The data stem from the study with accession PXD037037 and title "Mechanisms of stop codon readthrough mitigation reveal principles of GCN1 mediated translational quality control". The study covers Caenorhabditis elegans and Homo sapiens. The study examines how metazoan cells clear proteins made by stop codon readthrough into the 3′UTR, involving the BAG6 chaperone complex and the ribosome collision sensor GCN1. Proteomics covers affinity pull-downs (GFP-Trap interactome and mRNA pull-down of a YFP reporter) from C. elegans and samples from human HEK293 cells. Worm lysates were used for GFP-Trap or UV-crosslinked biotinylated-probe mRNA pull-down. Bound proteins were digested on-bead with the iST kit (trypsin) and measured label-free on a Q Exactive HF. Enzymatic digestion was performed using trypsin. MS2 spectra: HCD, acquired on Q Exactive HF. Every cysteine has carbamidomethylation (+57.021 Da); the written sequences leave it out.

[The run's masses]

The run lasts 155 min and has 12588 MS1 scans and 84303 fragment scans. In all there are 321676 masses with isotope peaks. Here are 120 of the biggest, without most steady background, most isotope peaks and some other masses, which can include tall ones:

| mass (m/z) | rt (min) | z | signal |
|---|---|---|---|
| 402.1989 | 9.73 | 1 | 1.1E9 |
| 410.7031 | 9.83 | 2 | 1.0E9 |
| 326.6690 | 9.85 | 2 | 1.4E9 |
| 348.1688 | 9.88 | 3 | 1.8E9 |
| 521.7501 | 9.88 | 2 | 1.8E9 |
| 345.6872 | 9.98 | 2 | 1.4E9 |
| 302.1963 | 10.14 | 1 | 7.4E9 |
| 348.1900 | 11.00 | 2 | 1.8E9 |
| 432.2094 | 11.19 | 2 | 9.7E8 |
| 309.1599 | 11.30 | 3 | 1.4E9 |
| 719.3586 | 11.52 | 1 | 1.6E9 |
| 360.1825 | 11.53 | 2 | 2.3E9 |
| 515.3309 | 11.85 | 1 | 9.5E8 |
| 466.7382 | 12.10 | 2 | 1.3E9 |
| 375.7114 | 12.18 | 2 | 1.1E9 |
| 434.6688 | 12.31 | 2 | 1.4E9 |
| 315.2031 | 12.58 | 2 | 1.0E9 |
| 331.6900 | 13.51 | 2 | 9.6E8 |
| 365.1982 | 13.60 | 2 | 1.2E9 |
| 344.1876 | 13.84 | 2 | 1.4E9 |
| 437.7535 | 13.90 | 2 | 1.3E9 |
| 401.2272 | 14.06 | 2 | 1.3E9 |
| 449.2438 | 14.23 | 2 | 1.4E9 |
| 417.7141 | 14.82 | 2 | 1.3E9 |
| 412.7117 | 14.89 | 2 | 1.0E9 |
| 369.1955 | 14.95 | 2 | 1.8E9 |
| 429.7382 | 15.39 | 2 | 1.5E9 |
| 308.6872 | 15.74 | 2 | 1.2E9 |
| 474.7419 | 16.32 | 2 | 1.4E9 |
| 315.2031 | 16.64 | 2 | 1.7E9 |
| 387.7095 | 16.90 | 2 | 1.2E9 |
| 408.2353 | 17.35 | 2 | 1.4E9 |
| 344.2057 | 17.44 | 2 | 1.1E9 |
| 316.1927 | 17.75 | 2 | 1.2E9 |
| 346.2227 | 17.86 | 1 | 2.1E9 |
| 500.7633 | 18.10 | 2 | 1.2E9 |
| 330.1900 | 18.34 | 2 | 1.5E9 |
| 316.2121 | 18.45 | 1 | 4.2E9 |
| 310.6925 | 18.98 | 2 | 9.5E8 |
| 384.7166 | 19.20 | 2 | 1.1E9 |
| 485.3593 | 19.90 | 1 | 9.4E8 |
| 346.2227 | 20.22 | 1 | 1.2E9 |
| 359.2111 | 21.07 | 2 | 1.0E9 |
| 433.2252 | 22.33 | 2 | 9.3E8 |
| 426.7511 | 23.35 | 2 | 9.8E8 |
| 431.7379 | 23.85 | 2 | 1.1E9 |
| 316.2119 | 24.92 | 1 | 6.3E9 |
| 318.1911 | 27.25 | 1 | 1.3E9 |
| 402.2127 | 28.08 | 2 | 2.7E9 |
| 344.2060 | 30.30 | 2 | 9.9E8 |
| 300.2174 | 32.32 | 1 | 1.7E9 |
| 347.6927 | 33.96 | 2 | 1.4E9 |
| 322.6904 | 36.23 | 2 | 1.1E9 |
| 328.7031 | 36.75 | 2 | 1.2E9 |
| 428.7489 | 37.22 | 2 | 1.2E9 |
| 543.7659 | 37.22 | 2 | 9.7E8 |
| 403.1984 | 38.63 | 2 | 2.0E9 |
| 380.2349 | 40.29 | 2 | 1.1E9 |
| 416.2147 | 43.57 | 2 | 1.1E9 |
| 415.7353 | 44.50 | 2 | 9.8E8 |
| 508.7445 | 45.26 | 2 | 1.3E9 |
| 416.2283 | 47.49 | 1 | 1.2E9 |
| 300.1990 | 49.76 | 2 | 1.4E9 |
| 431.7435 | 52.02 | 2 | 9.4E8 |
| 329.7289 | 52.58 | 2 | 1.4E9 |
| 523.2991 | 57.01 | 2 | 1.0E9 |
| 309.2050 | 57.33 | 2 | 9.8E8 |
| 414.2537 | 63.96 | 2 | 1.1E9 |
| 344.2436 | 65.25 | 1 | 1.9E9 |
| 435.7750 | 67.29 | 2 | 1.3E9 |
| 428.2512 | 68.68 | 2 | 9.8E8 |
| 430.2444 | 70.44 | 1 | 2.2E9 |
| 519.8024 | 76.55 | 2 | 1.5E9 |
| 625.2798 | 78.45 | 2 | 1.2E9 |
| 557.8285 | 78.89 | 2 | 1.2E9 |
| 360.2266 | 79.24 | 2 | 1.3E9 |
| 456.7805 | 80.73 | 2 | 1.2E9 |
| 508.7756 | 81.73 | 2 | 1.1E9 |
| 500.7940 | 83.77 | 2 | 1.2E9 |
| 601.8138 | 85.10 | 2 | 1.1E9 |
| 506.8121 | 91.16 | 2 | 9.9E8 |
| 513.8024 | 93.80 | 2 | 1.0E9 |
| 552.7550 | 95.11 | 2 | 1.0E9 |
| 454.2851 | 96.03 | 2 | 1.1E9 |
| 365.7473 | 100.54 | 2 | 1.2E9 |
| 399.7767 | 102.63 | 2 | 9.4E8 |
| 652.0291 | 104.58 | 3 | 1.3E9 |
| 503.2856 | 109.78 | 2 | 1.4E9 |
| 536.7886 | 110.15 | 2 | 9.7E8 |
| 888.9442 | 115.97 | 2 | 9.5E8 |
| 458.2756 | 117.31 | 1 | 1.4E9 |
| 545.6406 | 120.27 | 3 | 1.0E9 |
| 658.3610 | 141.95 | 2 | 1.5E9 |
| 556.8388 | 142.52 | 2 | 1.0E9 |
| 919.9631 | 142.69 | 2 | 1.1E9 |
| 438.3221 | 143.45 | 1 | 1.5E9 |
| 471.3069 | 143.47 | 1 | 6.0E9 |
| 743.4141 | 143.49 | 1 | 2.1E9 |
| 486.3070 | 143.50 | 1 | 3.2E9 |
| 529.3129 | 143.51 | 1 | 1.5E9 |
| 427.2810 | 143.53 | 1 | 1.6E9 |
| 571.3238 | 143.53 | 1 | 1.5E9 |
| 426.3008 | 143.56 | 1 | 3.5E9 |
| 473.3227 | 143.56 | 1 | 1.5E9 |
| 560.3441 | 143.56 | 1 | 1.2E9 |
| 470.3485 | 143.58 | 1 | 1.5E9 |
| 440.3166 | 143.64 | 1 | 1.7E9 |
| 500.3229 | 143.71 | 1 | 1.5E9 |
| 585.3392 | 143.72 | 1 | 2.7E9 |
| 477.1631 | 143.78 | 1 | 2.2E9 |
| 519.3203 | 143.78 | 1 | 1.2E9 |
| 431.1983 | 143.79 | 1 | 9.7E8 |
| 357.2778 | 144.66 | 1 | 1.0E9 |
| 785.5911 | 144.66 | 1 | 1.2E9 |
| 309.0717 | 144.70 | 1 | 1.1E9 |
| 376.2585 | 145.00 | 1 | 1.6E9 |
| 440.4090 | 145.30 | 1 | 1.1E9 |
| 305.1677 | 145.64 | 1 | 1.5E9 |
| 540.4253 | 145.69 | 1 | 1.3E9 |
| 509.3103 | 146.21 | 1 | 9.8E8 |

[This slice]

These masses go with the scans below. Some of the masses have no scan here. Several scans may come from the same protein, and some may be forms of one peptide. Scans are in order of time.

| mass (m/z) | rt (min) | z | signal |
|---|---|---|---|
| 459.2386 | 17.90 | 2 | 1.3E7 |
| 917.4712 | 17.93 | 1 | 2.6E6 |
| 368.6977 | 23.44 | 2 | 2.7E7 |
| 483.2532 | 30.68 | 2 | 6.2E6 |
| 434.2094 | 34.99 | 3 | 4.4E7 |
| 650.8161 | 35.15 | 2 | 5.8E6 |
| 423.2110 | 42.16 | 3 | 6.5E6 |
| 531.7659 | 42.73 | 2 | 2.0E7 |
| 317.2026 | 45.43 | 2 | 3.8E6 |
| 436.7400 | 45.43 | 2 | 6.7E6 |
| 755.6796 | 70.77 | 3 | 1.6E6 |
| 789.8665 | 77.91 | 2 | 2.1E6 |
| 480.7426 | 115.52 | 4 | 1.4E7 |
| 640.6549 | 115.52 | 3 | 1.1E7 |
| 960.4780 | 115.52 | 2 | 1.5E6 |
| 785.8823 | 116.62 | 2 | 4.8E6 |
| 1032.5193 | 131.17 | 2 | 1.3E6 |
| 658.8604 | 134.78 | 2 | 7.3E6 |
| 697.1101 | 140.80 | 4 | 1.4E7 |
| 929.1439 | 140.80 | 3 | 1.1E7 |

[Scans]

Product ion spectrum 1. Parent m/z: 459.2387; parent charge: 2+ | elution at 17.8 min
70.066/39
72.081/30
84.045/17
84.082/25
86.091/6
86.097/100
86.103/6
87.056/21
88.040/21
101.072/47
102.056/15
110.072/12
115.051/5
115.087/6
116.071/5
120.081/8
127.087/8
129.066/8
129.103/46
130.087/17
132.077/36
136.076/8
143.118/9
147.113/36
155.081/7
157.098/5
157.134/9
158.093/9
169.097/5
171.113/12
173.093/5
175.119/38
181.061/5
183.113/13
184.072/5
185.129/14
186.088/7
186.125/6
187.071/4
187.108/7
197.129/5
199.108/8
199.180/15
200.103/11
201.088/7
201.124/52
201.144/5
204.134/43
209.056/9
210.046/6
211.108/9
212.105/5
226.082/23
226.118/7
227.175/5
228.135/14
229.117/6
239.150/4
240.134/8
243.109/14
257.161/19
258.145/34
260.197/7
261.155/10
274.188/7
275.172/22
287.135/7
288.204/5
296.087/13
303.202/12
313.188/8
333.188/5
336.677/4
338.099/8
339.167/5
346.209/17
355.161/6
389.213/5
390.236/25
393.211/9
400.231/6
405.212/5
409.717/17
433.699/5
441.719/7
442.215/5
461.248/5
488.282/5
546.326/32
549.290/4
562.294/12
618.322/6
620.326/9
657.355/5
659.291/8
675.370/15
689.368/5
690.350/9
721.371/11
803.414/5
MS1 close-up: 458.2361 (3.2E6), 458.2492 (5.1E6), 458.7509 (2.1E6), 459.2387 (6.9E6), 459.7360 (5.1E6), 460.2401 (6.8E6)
Assignments: y1+ +K at 147.113; y2+ +G at 204.134; y3+ +V at 303.202; y4+ +S at 390.236; y6+ +GV at 546.326; y7+ +E at 675.370; b2+ +NQ at 243.109; y1-H2O+ at 129.103; y1-NH3+ at 130.087; y2-H2O+ at 186.125; y2-NH3+ at 187.108; y7-H2O+ at 657.355; y8-H2O++ at 393.211; b2-NH3+ at 226.082; a1+ at 87.056; imm V at 72.081; imm E-H2O at 84.045; imm K-NH3 at 84.082; imm Q at 101.072; imm E at 102.056
Ranking:
1. NQEGVSVGK (very strong)

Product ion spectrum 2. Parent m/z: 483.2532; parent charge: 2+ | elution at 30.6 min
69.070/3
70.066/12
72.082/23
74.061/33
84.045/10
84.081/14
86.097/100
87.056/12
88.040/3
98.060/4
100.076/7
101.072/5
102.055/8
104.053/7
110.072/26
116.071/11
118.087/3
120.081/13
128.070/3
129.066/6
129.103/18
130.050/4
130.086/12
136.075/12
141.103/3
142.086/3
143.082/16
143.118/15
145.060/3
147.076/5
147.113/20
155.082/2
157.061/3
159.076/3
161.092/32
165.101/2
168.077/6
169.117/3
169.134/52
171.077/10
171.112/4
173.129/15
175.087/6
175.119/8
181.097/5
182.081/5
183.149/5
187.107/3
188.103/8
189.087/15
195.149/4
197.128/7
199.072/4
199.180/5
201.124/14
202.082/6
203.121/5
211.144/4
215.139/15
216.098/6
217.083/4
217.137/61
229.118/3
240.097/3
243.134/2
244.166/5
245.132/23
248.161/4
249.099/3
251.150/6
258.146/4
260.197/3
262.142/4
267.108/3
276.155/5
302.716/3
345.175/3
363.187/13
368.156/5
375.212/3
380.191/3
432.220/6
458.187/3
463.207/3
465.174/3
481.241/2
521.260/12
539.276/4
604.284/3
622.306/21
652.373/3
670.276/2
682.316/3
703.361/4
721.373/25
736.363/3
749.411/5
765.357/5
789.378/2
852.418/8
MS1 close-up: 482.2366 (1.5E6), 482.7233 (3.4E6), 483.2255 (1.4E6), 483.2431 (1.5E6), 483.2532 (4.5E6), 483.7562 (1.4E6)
Assignments: y1+ +K at 147.113; y2+ +E at 276.155; y3+ +S at 363.187; y5+ +GT at 521.260; y6+ +T at 622.306; y7+ +V at 721.373; y8+ +M at 852.418; b2+ +IM at 245.132; y1-H2O+ at 129.103; y1-NH3+ at 130.086; y2-H2O+ at 258.146; y3-H2O+ at 345.175; y7-H2O+ at 703.361; a2+ at 217.137; imm V at 72.082; imm T at 74.061; imm E-H2O at 84.045; imm K-NH3 at 84.081; imm L/I at 86.097; imm E at 102.055; imm M at 104.053
Ranking:
1. IMVTGTSEK (very strong)

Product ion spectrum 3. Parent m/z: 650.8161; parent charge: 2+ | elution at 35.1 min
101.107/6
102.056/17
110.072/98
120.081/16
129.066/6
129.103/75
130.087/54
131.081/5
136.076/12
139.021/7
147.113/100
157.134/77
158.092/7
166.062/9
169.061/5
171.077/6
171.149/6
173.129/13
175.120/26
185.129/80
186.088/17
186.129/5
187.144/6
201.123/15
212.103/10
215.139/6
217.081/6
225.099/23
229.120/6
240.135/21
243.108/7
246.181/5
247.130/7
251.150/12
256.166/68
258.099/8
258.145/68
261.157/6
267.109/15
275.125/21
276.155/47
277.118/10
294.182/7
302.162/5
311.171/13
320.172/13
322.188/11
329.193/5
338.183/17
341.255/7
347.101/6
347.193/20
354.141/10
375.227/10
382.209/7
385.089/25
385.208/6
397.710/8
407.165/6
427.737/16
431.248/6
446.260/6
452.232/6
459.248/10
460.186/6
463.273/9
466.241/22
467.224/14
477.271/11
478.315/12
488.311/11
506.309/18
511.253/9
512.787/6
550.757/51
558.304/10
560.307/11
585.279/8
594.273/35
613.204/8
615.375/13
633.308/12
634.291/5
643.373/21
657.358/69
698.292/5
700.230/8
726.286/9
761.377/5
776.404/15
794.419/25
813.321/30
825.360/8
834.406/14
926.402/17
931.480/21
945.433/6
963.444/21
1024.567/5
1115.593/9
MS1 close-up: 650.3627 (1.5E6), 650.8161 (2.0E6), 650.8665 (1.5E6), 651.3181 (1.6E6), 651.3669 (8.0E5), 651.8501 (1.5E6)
Assignments: y1+ +K at 147.113; y2+ +E at 276.155; y3+ +V at 375.227; y4+ +L at 488.311; y7+ +CAD at 834.406; y8+ +E at 963.444; y9++ +H at 550.757; y10++ +S at 594.273; b2+ +IS at 201.123; b3+ +H at 338.183; b4+ +E at 467.224; b6+ +CA at 698.292; b7+ +D at 813.321; b7++ at 407.165; b8+ +L at 926.402; y1-H2O+ at 129.103; y1-NH3+ at 130.087; y2-H2O+ at 258.145; y8-H2O+ at 945.433; b3-H2O+ at 320.172; a2+ at 173.129; internal-CAD at 347.101; internal-SHE at 354.141; internal-CADL at 460.186; imm K at 101.107; imm E at 102.056; imm H at 110.072
Ranking:
1. ISHECADLVEK (very strong)

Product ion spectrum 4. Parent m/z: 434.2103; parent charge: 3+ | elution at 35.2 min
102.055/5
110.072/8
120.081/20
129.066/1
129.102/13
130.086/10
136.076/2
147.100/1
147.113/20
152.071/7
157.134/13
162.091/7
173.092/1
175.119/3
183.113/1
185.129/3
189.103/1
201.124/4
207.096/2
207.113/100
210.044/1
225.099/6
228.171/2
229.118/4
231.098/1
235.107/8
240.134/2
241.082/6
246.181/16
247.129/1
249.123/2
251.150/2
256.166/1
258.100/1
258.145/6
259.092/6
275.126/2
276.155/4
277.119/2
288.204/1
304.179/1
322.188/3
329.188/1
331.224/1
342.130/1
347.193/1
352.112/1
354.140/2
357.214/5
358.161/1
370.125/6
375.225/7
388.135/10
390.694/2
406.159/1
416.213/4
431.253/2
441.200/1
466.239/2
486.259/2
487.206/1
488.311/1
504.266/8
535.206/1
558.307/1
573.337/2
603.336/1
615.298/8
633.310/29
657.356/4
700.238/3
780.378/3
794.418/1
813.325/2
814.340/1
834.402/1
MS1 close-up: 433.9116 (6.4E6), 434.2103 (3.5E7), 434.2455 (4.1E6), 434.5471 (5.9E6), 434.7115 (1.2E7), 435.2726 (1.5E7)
Same neutral mass as scan 3, in a different charge state and at about the same time. Shared peaks include that scan's b2+, b7+, y1+, y2+, y3+, y4+ and y7+.
Assignments: y1+ +K at 147.113; y2+ +E at 276.155; y3+ +V at 375.225; y4+ +L at 488.311; y5+ +D at 603.336; y7+ +CA at 834.402; b2+ +IS at 201.124; b7+ at 813.325; y1-H2O+ at 129.102; y1-NH3+ at 130.086; y2-H2O+ at 258.145; y3-H2O+ at 357.214; y6-NH3+ at 657.356; b2-H2O+ at 183.113; imm E at 102.055; imm H at 110.072
Ranking:
1. ISHECADLVEK (strong)

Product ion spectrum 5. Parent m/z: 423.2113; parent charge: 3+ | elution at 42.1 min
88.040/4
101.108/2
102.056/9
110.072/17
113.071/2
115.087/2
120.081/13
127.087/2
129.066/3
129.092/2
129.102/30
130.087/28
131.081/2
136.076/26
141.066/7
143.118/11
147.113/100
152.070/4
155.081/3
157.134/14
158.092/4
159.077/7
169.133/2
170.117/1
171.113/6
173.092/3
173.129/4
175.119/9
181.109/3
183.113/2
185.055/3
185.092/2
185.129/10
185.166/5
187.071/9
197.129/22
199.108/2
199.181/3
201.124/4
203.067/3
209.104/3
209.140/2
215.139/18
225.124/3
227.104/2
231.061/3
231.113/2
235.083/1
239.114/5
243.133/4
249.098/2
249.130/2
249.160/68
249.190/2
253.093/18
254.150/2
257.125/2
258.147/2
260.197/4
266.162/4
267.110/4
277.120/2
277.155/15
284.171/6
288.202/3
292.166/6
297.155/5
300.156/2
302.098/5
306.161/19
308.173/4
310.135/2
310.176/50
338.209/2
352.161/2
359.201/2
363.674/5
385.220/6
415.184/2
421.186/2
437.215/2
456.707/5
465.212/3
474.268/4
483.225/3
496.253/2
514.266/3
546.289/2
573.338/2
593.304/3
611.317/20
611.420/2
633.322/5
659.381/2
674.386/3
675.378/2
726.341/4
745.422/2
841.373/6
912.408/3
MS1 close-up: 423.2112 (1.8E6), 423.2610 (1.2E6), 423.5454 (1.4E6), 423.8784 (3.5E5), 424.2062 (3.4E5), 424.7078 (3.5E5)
Assignments: y1+ +K at 147.113; y2+ +H at 284.171; y3+ +T at 385.220; y4+ +E at 514.266; y5+ +P at 611.317; y5++ at 306.161; y6+ +D at 726.341; y6++ at 363.674; y7+ +D at 841.373; y7++ at 421.186; y8+ +A at 912.408; y8++ at 456.707; b2+ +EL at 243.133; y1-H2O+ at 129.102; y1-NH3+ at 130.087; y2-H2O+ at 266.162; y4-H2O+ at 496.253; y5-H2O+ at 593.304; y5-H2O++ at 297.155; b2-H2O+ at 225.124; b3-H2O+ at 338.209; a1+ at 102.056; a2+ at 215.139; internal-LAD at 300.156; internal-ADD at 302.098; internal-LADD at 415.184; internal-PETH at 465.212; imm D at 88.040; imm K at 101.108; imm H at 110.072
Ranking:
1. ELLADDPETHK (very strong)

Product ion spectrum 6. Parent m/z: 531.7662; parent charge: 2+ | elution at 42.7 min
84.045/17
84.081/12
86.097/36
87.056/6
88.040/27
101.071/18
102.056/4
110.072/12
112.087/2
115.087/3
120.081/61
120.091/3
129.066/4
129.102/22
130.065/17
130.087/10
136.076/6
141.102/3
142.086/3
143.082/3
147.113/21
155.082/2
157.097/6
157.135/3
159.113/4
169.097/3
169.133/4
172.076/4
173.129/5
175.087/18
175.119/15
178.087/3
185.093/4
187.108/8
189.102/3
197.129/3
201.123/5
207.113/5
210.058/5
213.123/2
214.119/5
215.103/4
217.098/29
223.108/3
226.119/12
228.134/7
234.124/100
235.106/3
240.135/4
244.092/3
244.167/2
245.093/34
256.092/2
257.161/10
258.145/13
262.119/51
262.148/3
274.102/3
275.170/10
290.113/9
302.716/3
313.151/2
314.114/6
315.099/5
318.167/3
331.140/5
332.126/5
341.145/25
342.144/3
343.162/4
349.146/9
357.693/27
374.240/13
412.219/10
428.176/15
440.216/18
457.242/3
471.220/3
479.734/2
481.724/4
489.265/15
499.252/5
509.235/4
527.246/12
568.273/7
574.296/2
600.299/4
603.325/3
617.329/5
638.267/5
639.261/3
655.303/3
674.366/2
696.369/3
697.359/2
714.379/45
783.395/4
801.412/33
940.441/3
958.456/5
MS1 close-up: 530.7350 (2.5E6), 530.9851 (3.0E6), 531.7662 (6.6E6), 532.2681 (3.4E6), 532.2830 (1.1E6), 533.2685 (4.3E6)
Assignments: y1+ +K at 147.113; y2+ +Q at 275.170; y3+ +V at 374.240; y4+ +D at 489.265; y5+ +Q at 617.329; y6+ +P at 714.379; y6++ at 357.693; y7+ +S at 801.412; b2+ +NF at 262.119; b3+ +S at 349.146; y1-H2O+ at 129.102; y1-NH3+ at 130.087; y2-H2O+ at 257.161; y2-NH3+ at 258.145; y5-NH3+ at 600.299; y6-H2O+ at 696.369; y6-NH3+ at 697.359; y7-H2O+ at 783.395; b2-NH3+ at 245.093; b3-H2O+ at 331.140; b3-NH3+ at 332.126; a1+ at 87.056; a2+ at 234.124; internal-SP-CO at 157.097; internal-SP at 185.093; internal-DV-CO at 187.108; internal-FS-CO at 207.113; internal-DV at 215.103; internal-FS-H2O at 217.098; internal-PQ at 226.119; internal-VQ at 228.134; internal-FS at 235.106; internal-QD at 244.092; internal-SPQ at 313.151; internal-PQD at 341.145; internal-QDV at 343.162; internal-SPQD at 428.176; internal-PQDV at 440.216; internal-QDVQ at 471.220; internal-PQDVQ at 568.273; imm Q-NH3 at 84.045; imm K-NH3 at 84.081; imm D at 88.040; imm Q at 101.071; imm F at 120.081
Ranking:
1. NFSPQDVQK (very strong)

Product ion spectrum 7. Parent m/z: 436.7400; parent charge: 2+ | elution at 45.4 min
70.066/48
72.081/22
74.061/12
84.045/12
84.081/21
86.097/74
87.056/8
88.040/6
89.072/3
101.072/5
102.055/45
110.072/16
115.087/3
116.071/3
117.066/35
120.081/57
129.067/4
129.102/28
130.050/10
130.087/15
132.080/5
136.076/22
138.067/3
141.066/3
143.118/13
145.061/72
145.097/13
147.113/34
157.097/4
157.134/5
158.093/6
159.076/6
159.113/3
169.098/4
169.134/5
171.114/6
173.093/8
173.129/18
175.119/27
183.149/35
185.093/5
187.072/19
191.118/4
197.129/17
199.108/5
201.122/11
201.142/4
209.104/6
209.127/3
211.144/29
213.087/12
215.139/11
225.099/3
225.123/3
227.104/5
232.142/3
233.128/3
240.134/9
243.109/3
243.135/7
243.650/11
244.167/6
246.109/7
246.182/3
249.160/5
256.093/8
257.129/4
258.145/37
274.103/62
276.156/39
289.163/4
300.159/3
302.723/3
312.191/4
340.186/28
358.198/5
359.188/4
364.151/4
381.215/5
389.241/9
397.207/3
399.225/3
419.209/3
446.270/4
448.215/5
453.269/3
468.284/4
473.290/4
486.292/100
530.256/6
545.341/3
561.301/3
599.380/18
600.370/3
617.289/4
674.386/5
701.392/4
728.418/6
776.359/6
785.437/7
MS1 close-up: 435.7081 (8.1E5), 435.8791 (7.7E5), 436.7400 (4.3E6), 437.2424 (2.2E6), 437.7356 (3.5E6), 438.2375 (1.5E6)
Assignments: y1+ +K at 147.113; y2+ +E at 276.156; y3+ +I at 389.241; y4+ +P at 486.292; y4++ at 243.650; y5+ +I at 599.380; y6+ +E at 728.418; y7+ +G at 785.437; b2+ +SG at 145.061; b3+ +E at 274.103; y1-H2O+ at 129.102; y1-NH3+ at 130.087; y2-H2O+ at 258.145; y4-H2O+ at 468.284; b3-H2O+ at 256.093; a2+ at 117.066; a3+ at 246.109; internal-GE-CO at 159.076; internal-IP-CO at 183.149; internal-GE at 187.072; internal-IP at 211.144; internal-EI-CO at 215.139; internal-EI-H2O at 225.123; internal-EI at 243.135; internal-EIP at 340.186; internal-GEIP at 397.207; internal-EIPI at 453.269; imm P at 70.066; imm E-H2O at 84.045; imm K-NH3 at 84.081; imm L/I at 86.097; imm E at 102.055
Ranking:
1. SGEIPIEK (very strong)

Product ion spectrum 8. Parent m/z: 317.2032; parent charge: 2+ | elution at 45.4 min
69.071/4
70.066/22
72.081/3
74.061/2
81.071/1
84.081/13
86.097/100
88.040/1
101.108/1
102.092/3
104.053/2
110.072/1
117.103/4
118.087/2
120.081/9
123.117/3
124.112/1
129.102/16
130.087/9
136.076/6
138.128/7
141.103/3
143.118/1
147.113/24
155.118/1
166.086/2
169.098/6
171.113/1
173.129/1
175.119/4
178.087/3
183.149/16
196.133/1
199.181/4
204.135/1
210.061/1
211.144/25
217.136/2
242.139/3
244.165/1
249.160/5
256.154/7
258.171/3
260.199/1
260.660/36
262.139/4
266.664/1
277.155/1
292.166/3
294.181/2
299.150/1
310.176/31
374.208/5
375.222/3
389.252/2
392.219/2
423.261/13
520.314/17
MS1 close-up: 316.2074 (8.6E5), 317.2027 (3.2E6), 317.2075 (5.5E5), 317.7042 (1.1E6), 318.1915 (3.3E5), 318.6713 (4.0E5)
Assignments: none made
Ranking: not identified

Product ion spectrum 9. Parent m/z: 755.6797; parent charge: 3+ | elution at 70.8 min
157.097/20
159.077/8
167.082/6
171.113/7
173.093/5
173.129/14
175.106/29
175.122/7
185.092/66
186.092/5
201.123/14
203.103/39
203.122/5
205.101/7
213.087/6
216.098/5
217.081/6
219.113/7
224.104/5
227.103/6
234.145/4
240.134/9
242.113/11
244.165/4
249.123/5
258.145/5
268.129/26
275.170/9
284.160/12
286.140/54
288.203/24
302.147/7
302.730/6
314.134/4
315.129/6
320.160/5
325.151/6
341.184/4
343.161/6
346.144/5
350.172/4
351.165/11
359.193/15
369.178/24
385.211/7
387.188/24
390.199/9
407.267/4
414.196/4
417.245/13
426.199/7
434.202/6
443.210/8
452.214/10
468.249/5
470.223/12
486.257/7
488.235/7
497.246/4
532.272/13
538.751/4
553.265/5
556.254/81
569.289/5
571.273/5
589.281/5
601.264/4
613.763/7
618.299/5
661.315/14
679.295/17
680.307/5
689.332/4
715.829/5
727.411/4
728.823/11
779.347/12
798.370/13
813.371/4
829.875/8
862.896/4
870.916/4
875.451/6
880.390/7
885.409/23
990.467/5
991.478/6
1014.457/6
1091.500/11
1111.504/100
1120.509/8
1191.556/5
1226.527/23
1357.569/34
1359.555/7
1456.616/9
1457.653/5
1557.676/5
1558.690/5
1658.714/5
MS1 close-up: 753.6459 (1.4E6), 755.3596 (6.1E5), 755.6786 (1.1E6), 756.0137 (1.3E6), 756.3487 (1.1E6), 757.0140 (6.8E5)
Assignments: y1+ +R at 175.122; y2+ +I at 288.203; y3+ +E at 417.245; y4+ +D at 532.272; y5+ +E at 661.315; y6+ +H at 798.370; y7+ +S at 885.409; y7++ at 443.210; y8+ +E at 1014.457; y9+ +P at 1111.504; y9++ at 556.254; y10+ +D at 1226.527; y10++ at 613.763; y11+ +M at 1357.569; y11++ at 679.295; y12+ +V at 1456.616; y12++ at 728.823; y13+ +T at 1557.676; y13++ at 779.347; y14+ +T at 1658.714; y14++ at 829.875; y15++ +T at 880.390; b2+ +TT at 203.103; y7-H2O++ at 434.202; b2-H2O+ at 185.092; b3-H2O+ at 286.140; b4-H2O+ at 387.188; b5-H2O+ at 488.235; b6-H2O+ at 589.281; a2+ at 175.106; internal-TV-CO at 173.129; internal-TV at 201.123; internal-DP at 213.087; internal-ES at 217.081; internal-PE at 227.103; internal-PES at 314.134; internal-VMD at 346.144; y13+ isotope at 1558.690
Ranking:
1. TTTTTTTTVMDPESHEDEIR (very strong)

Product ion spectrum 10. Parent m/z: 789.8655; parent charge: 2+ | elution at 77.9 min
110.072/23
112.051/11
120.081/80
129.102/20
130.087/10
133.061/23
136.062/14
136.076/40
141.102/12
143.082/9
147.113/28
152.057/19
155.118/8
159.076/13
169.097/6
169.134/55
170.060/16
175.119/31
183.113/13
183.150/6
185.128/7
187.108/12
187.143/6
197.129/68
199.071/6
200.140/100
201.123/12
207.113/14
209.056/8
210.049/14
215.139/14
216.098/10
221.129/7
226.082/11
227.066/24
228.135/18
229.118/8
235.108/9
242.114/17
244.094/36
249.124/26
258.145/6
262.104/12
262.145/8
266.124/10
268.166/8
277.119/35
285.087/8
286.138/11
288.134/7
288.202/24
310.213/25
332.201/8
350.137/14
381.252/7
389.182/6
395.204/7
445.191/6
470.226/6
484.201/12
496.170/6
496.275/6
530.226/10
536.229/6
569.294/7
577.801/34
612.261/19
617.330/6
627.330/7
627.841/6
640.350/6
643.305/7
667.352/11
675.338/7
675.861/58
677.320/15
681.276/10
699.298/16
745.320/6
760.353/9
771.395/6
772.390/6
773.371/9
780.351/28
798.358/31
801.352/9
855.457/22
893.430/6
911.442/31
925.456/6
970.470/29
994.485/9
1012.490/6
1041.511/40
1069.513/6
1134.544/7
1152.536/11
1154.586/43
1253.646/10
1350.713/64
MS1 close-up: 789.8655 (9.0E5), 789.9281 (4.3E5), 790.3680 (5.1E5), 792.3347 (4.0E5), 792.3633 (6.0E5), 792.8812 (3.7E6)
Assignments: y1+ +N at 133.061; y2+ +E at 262.104; b2+ +SQ at 216.098; b4+ +MH at 484.201; b5+ +Q at 612.261; b7+ +SV at 798.358; b8+ +I at 911.442; b9+ +T at 1012.490; b10+ +G at 1069.513; y2-H2O+ at 244.094; b2-NH3+ at 199.071; b6-H2O+ at 681.276; b7-H2O+ at 780.351; b8-H2O+ at 893.430; b9-H2O+ at 994.485; a10+ at 1041.511; imm H at 110.072; imm F at 120.081
Ranking:
1. SQMHQSVITGTFEN (very strong)

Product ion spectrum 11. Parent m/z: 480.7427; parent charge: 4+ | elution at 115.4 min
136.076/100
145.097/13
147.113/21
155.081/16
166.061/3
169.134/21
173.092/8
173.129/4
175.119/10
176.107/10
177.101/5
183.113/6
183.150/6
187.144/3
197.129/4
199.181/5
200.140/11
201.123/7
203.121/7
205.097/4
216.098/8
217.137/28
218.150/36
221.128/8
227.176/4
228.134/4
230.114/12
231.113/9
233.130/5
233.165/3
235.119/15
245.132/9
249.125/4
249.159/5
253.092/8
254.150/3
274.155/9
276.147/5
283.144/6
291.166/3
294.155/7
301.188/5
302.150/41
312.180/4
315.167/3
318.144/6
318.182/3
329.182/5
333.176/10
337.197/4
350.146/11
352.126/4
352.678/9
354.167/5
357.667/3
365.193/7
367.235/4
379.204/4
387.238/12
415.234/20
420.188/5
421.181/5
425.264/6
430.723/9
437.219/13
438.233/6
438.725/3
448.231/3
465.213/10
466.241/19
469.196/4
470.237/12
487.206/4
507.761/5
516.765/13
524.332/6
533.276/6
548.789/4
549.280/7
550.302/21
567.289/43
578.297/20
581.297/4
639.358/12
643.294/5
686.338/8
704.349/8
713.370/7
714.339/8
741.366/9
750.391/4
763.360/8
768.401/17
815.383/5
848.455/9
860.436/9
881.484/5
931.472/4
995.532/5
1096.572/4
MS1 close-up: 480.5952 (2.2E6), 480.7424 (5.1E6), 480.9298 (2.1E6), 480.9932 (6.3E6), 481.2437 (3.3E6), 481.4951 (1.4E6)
Assignments: y1+ +K at 147.113; y2+ +A at 218.150; y3+ +D at 333.176; y4+ +H at 470.237; y5+ +P at 567.289; y6+ +H at 704.349; y6++ at 352.678; y8+ +GV at 860.436; y8++ at 430.723; y9+ +A at 931.472; y9++ at 466.241; y10++ +T at 516.765; b3+ +YPG at 318.144; b4+ +F at 465.213; b5+ +L at 578.297; b6+ +Y at 741.366; y2-H2O+ at 200.140; y2-NH3+ at 201.123; y3-H2O+ at 315.167; y5-H2O+ at 549.280; y6-H2O+ at 686.338; y10-H2O++ at 507.761; y11-H2O++ at 581.297; a2+ at 233.130; a4+ at 437.219; a5+ at 550.302; a6+ at 713.370; internal-AGV at 228.134; internal-TAG at 230.114; internal-GVH at 294.155; internal-PGF at 302.150; internal-GFL at 318.182; internal-TAGV at 329.182; internal-PHD at 350.146; internal-AGVH at 365.193; internal-PGFL at 415.234; internal-PHDA at 421.181; internal-HPHD at 487.206; imm Y at 136.076
Ranking:
1. YPGFLYFTAGVHPHDAK (very strong)
Probably co-isolated: IMVTNIEDVIHR (3+, m/z 480.60): y1+ at 175.119; b2+ at 245.132; y2+ at 312.180; y3+ at 425.264; y4+ at 524.332; y5+ at 639.358; y6+ at 768.401; y7+ at 881.484; y8+ at 995.532; y9+ at 1096.572

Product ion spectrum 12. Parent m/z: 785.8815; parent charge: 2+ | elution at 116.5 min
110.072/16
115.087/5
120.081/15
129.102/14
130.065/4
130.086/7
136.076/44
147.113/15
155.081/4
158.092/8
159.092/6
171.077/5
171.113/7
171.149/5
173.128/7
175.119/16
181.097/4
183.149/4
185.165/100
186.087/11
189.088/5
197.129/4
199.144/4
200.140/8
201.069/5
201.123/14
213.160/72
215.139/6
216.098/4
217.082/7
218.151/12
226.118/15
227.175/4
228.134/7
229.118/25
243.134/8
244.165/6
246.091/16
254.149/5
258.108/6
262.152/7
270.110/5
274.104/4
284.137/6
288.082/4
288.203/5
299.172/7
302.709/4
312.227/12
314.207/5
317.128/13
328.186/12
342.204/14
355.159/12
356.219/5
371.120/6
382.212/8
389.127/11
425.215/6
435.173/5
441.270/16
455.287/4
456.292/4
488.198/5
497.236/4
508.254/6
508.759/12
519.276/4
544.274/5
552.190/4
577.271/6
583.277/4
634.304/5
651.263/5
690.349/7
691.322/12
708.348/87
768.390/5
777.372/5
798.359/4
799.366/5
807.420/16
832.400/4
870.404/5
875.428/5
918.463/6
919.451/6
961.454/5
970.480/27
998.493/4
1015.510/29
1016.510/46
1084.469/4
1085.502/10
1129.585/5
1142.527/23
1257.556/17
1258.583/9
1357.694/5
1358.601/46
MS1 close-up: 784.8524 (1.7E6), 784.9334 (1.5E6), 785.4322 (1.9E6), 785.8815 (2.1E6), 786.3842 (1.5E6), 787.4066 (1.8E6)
Assignments: y1+ +R at 175.119; y2+ +S at 262.152; y3+ +Y at 425.215; y5+ +PW at 708.348; y6+ +V at 807.420; y7+ +Y at 970.480; y8+ +D at 1085.502; y9+ +G at 1142.527; y10+ +D at 1257.556; y11+ +T at 1358.601; b2+ +IV at 213.160; b3+ +T at 314.207; y1-NH3+ at 158.092; y5-NH3+ at 691.322; b6-H2O+ at 583.277; a2+ at 185.165; parent-NH3++ at 777.372; internal-VT-CO at 173.128; internal-TD-CO at 189.088; internal-VP at 197.129; internal-VT at 201.123; internal-TD at 217.082; internal-TDG at 274.104; internal-PW at 284.137; internal-DGD at 288.082; imm Y at 136.076; imm W at 159.092
Ranking:
1. IVTDGDYVPWYSR (very strong)

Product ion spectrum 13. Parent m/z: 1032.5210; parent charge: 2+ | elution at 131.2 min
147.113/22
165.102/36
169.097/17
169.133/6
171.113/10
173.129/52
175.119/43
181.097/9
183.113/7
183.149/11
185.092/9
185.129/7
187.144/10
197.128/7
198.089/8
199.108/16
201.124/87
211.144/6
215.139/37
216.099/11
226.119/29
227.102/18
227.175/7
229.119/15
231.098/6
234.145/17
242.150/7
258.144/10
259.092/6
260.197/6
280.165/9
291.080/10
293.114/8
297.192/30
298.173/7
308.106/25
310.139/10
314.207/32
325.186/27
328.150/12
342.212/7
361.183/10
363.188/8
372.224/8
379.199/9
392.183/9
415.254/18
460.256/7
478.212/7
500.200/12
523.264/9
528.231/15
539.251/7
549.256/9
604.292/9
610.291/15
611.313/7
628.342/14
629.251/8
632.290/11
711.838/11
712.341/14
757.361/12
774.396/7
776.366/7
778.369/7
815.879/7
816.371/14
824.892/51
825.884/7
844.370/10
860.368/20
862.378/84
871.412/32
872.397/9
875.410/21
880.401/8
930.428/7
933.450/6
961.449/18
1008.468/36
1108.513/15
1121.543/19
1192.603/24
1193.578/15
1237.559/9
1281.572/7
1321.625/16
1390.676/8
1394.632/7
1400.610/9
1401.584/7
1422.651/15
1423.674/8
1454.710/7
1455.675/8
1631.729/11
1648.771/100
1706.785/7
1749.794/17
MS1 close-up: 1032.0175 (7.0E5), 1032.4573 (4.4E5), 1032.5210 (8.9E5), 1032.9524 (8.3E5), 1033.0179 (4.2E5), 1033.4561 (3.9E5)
Assignments: y1+ +R at 175.119; y4+ +SFN at 523.264; y5+ +S at 610.291; y6+ +F at 757.361; y7+ +N at 871.412; y8+ +H at 1008.468; y9+ +L at 1121.543; y11+ +EA at 1321.625; y12+ +T at 1422.651; y12++ at 711.838; y13++ +E at 776.366; y14+ +P at 1648.771; y14++ at 824.892; y15+ +T at 1749.794; y15++ at 875.410; b2+ +SL at 201.124; b3+ +I at 314.207; b4+ +T at 415.254; b11+ at 1192.603; y14-NH3+ at 1631.729; y14-H2O++ at 815.879; y14-NH3++ at 816.371; b2-H2O+ at 183.113; a2+ at 173.129; internal-TP-CO at 171.113; internal-TP-H2O at 181.097; internal-AL at 185.129; internal-IT-CO at 187.144; internal-IT-H2O at 197.128; internal-TP at 199.108; internal-IT at 215.139; internal-PE at 227.102; internal-LI at 227.175; internal-ET at 231.098; internal-TPE-H2O at 310.139; internal-TPE at 328.150; internal-PETEA at 528.231; y12++ isotope at 712.341
Ranking:
1. SLITPETEALHNFSSFNR selected as M+1 (very strong)

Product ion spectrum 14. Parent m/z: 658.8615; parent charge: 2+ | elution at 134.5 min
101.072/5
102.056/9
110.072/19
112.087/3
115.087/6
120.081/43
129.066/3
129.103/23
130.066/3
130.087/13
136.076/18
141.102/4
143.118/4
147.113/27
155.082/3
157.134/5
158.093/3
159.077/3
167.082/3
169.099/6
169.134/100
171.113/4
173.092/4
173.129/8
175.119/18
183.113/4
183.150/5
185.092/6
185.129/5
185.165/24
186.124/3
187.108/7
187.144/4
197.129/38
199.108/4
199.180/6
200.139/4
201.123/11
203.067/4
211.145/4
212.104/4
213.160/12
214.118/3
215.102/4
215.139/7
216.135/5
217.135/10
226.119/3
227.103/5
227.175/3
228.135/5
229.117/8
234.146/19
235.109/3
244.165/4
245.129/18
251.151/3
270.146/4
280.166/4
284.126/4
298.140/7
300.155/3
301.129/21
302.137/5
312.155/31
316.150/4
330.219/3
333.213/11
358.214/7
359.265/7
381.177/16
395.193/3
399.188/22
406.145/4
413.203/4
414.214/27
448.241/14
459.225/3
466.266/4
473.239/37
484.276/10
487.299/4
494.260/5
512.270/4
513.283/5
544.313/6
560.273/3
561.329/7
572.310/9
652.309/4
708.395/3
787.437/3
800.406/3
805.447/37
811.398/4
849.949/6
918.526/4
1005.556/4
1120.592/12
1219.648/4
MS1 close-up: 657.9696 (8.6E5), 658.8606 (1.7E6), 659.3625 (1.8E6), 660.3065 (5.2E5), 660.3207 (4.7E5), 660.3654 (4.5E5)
Assignments: none made
Ranking: not identified

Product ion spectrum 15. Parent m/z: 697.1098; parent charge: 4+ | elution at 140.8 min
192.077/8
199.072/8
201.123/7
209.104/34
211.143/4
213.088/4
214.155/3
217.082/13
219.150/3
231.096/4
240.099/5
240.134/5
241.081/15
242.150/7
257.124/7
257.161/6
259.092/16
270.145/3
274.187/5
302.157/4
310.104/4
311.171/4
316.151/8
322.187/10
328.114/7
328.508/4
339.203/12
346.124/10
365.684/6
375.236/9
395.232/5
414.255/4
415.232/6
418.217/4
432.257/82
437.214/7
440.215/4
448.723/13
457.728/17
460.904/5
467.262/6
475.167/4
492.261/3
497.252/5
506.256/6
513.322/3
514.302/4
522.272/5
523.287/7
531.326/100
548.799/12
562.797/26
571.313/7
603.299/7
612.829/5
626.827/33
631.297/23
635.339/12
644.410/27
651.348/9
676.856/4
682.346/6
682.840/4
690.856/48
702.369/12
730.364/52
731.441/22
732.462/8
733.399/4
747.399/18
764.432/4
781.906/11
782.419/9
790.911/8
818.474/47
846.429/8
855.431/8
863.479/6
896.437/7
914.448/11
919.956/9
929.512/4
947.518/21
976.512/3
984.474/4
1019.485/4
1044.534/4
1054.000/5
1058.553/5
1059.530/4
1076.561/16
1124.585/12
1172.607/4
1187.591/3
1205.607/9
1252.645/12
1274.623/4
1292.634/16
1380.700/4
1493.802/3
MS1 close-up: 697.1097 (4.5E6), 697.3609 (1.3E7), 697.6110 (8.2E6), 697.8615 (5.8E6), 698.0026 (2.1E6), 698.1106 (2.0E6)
Assignments: y2+ +VR at 274.187; y3+ +T at 375.236; y4+ +G at 432.257; y5+ +V at 531.326; y6+ +I at 644.410; y7+ +S at 731.441; y8+ +S at 818.474; y9+ +E at 947.518; y10+ +E at 1076.561; y11+ +E at 1205.607; y11++ at 603.299; y12+ +S at 1292.634; b2+ +AH at 209.104; b3+ +I at 322.187; b4+ +D at 437.214; b6+ +GH at 631.297; b6++ at 316.151; b7+ +V at 730.364; b7++ at 365.684; b9+ +PS at 914.448; b9++ at 457.728; b10++ +P at 506.256; b11+ +L at 1124.585; b11++ at 562.797; b12+ +Q at 1252.645; b12++ at 626.827; b12+++ at 418.217; b13+ +Q at 1380.700; b13++ at 690.856; b13+++ at 460.904; b14++ +L at 747.399; b15++ +S at 790.911; b16++ +E at 855.431; b17++ +E at 919.956; b18++ +E at 984.474; y2-NH3+ at 257.161; y4-NH3+ at 415.232; y5-NH3+ at 514.302; y9-H2O+ at 929.512; y10-H2O+ at 1058.553; y10-NH3+ at 1059.530; y11-H2O+ at 1187.591; y12-H2O+ at 1274.623; b9-H2O+ at 896.437; b9-H2O++ at 448.723; b10-H2O++ at 497.252; b13-NH3++ at 682.346; b15-H2O++ at 781.906; b16-H2O++ at 846.429; b19-NH3++ at 1019.485; a7+ at 702.369; internal-SE-H2O at 199.072; internal-LS at 201.123; internal-PL at 211.143; internal-LQ-CO at 214.155; internal-SE at 217.082; internal-EE-CO at 231.096; internal-EE-H2O at 241.081; internal-LQ at 242.150; internal-QQ at 257.124; internal-EE at 259.092; internal-SEE-H2O at 328.114; internal-PLQ at 339.203; internal-SEE at 346.124; internal-PSPL at 395.232; internal-PLQQ at 467.262; internal-SEEE at 475.167; internal-PSPLQ at 523.287; internal-PSPLQQ at 651.348
Ranking:
1. AHIDGHVPSPLQQLSEEESSIVGTVR (very strong)

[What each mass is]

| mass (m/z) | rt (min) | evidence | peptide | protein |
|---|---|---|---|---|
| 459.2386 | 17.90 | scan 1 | NQEGVSVGK | acdh-3 |
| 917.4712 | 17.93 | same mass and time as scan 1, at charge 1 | NQEGVSVGK | acdh-3 |
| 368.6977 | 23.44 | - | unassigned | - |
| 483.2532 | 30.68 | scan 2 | IMVTGTSEK | crn-2 |
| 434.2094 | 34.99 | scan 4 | ISHECADLVEK | crn-2 |
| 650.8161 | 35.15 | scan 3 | ISHECADLVEK | crn-2 |
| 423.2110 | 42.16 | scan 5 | ELLADDPETHK | clk-1 |
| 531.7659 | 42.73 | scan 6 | NFSPQDVQK | crn-2 |
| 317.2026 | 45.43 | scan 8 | unassigned | - |
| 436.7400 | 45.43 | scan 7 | SGEIPIEK | crn-2 |
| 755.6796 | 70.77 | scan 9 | TTTTTTTTVMDPESHEDEIR | Uncharacterized protein (Q23186) |
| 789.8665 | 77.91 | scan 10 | SQMHQSVITGTFEN | acdh-3 |
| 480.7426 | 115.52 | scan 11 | YPGFLYFTAGVHPHDAK | crn-2 |
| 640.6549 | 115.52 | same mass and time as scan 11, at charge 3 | YPGFLYFTAGVHPHDAK | crn-2 |
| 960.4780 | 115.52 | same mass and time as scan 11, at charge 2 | YPGFLYFTAGVHPHDAK | crn-2 |
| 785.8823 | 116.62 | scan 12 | IVTDGDYVPWYSR | Uncharacterized protein (Q23186) |
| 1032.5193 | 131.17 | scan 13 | SLITPETEALHNFSSFNR selected as M+1 | crn-2 |
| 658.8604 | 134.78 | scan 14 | unassigned | - |
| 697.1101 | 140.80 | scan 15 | AHIDGHVPSPLQQLSEEESSIVGTVR | acdh-3 |
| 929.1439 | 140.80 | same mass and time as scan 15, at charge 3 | AHIDGHVPSPLQQLSEEESSIVGTVR | acdh-3 |

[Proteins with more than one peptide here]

- Scans 1, 10 and 15: 3 peptides of Short/branched chain specific acyl-CoA dehydrogenase, mitochondrial (acdh-3, O44549). These scans cover residues 27-52, 70-83 and 223-231 of its 419 residues.
- Scans 2, 3, 4, 6, 7, 11 and 13: 6 peptides of Deoxyribonuclease TATDN1 (crn-2, G5EG18). These scans cover residues 37-73, 105-113, 198-205 and 230-247 of its 286 residues.
- Scans 9 and 12: 2 peptides of Uncharacterized protein (CELE_W06A7.2, Q23186). These scans cover residues 4-16 and 109-128 of its 176 residues.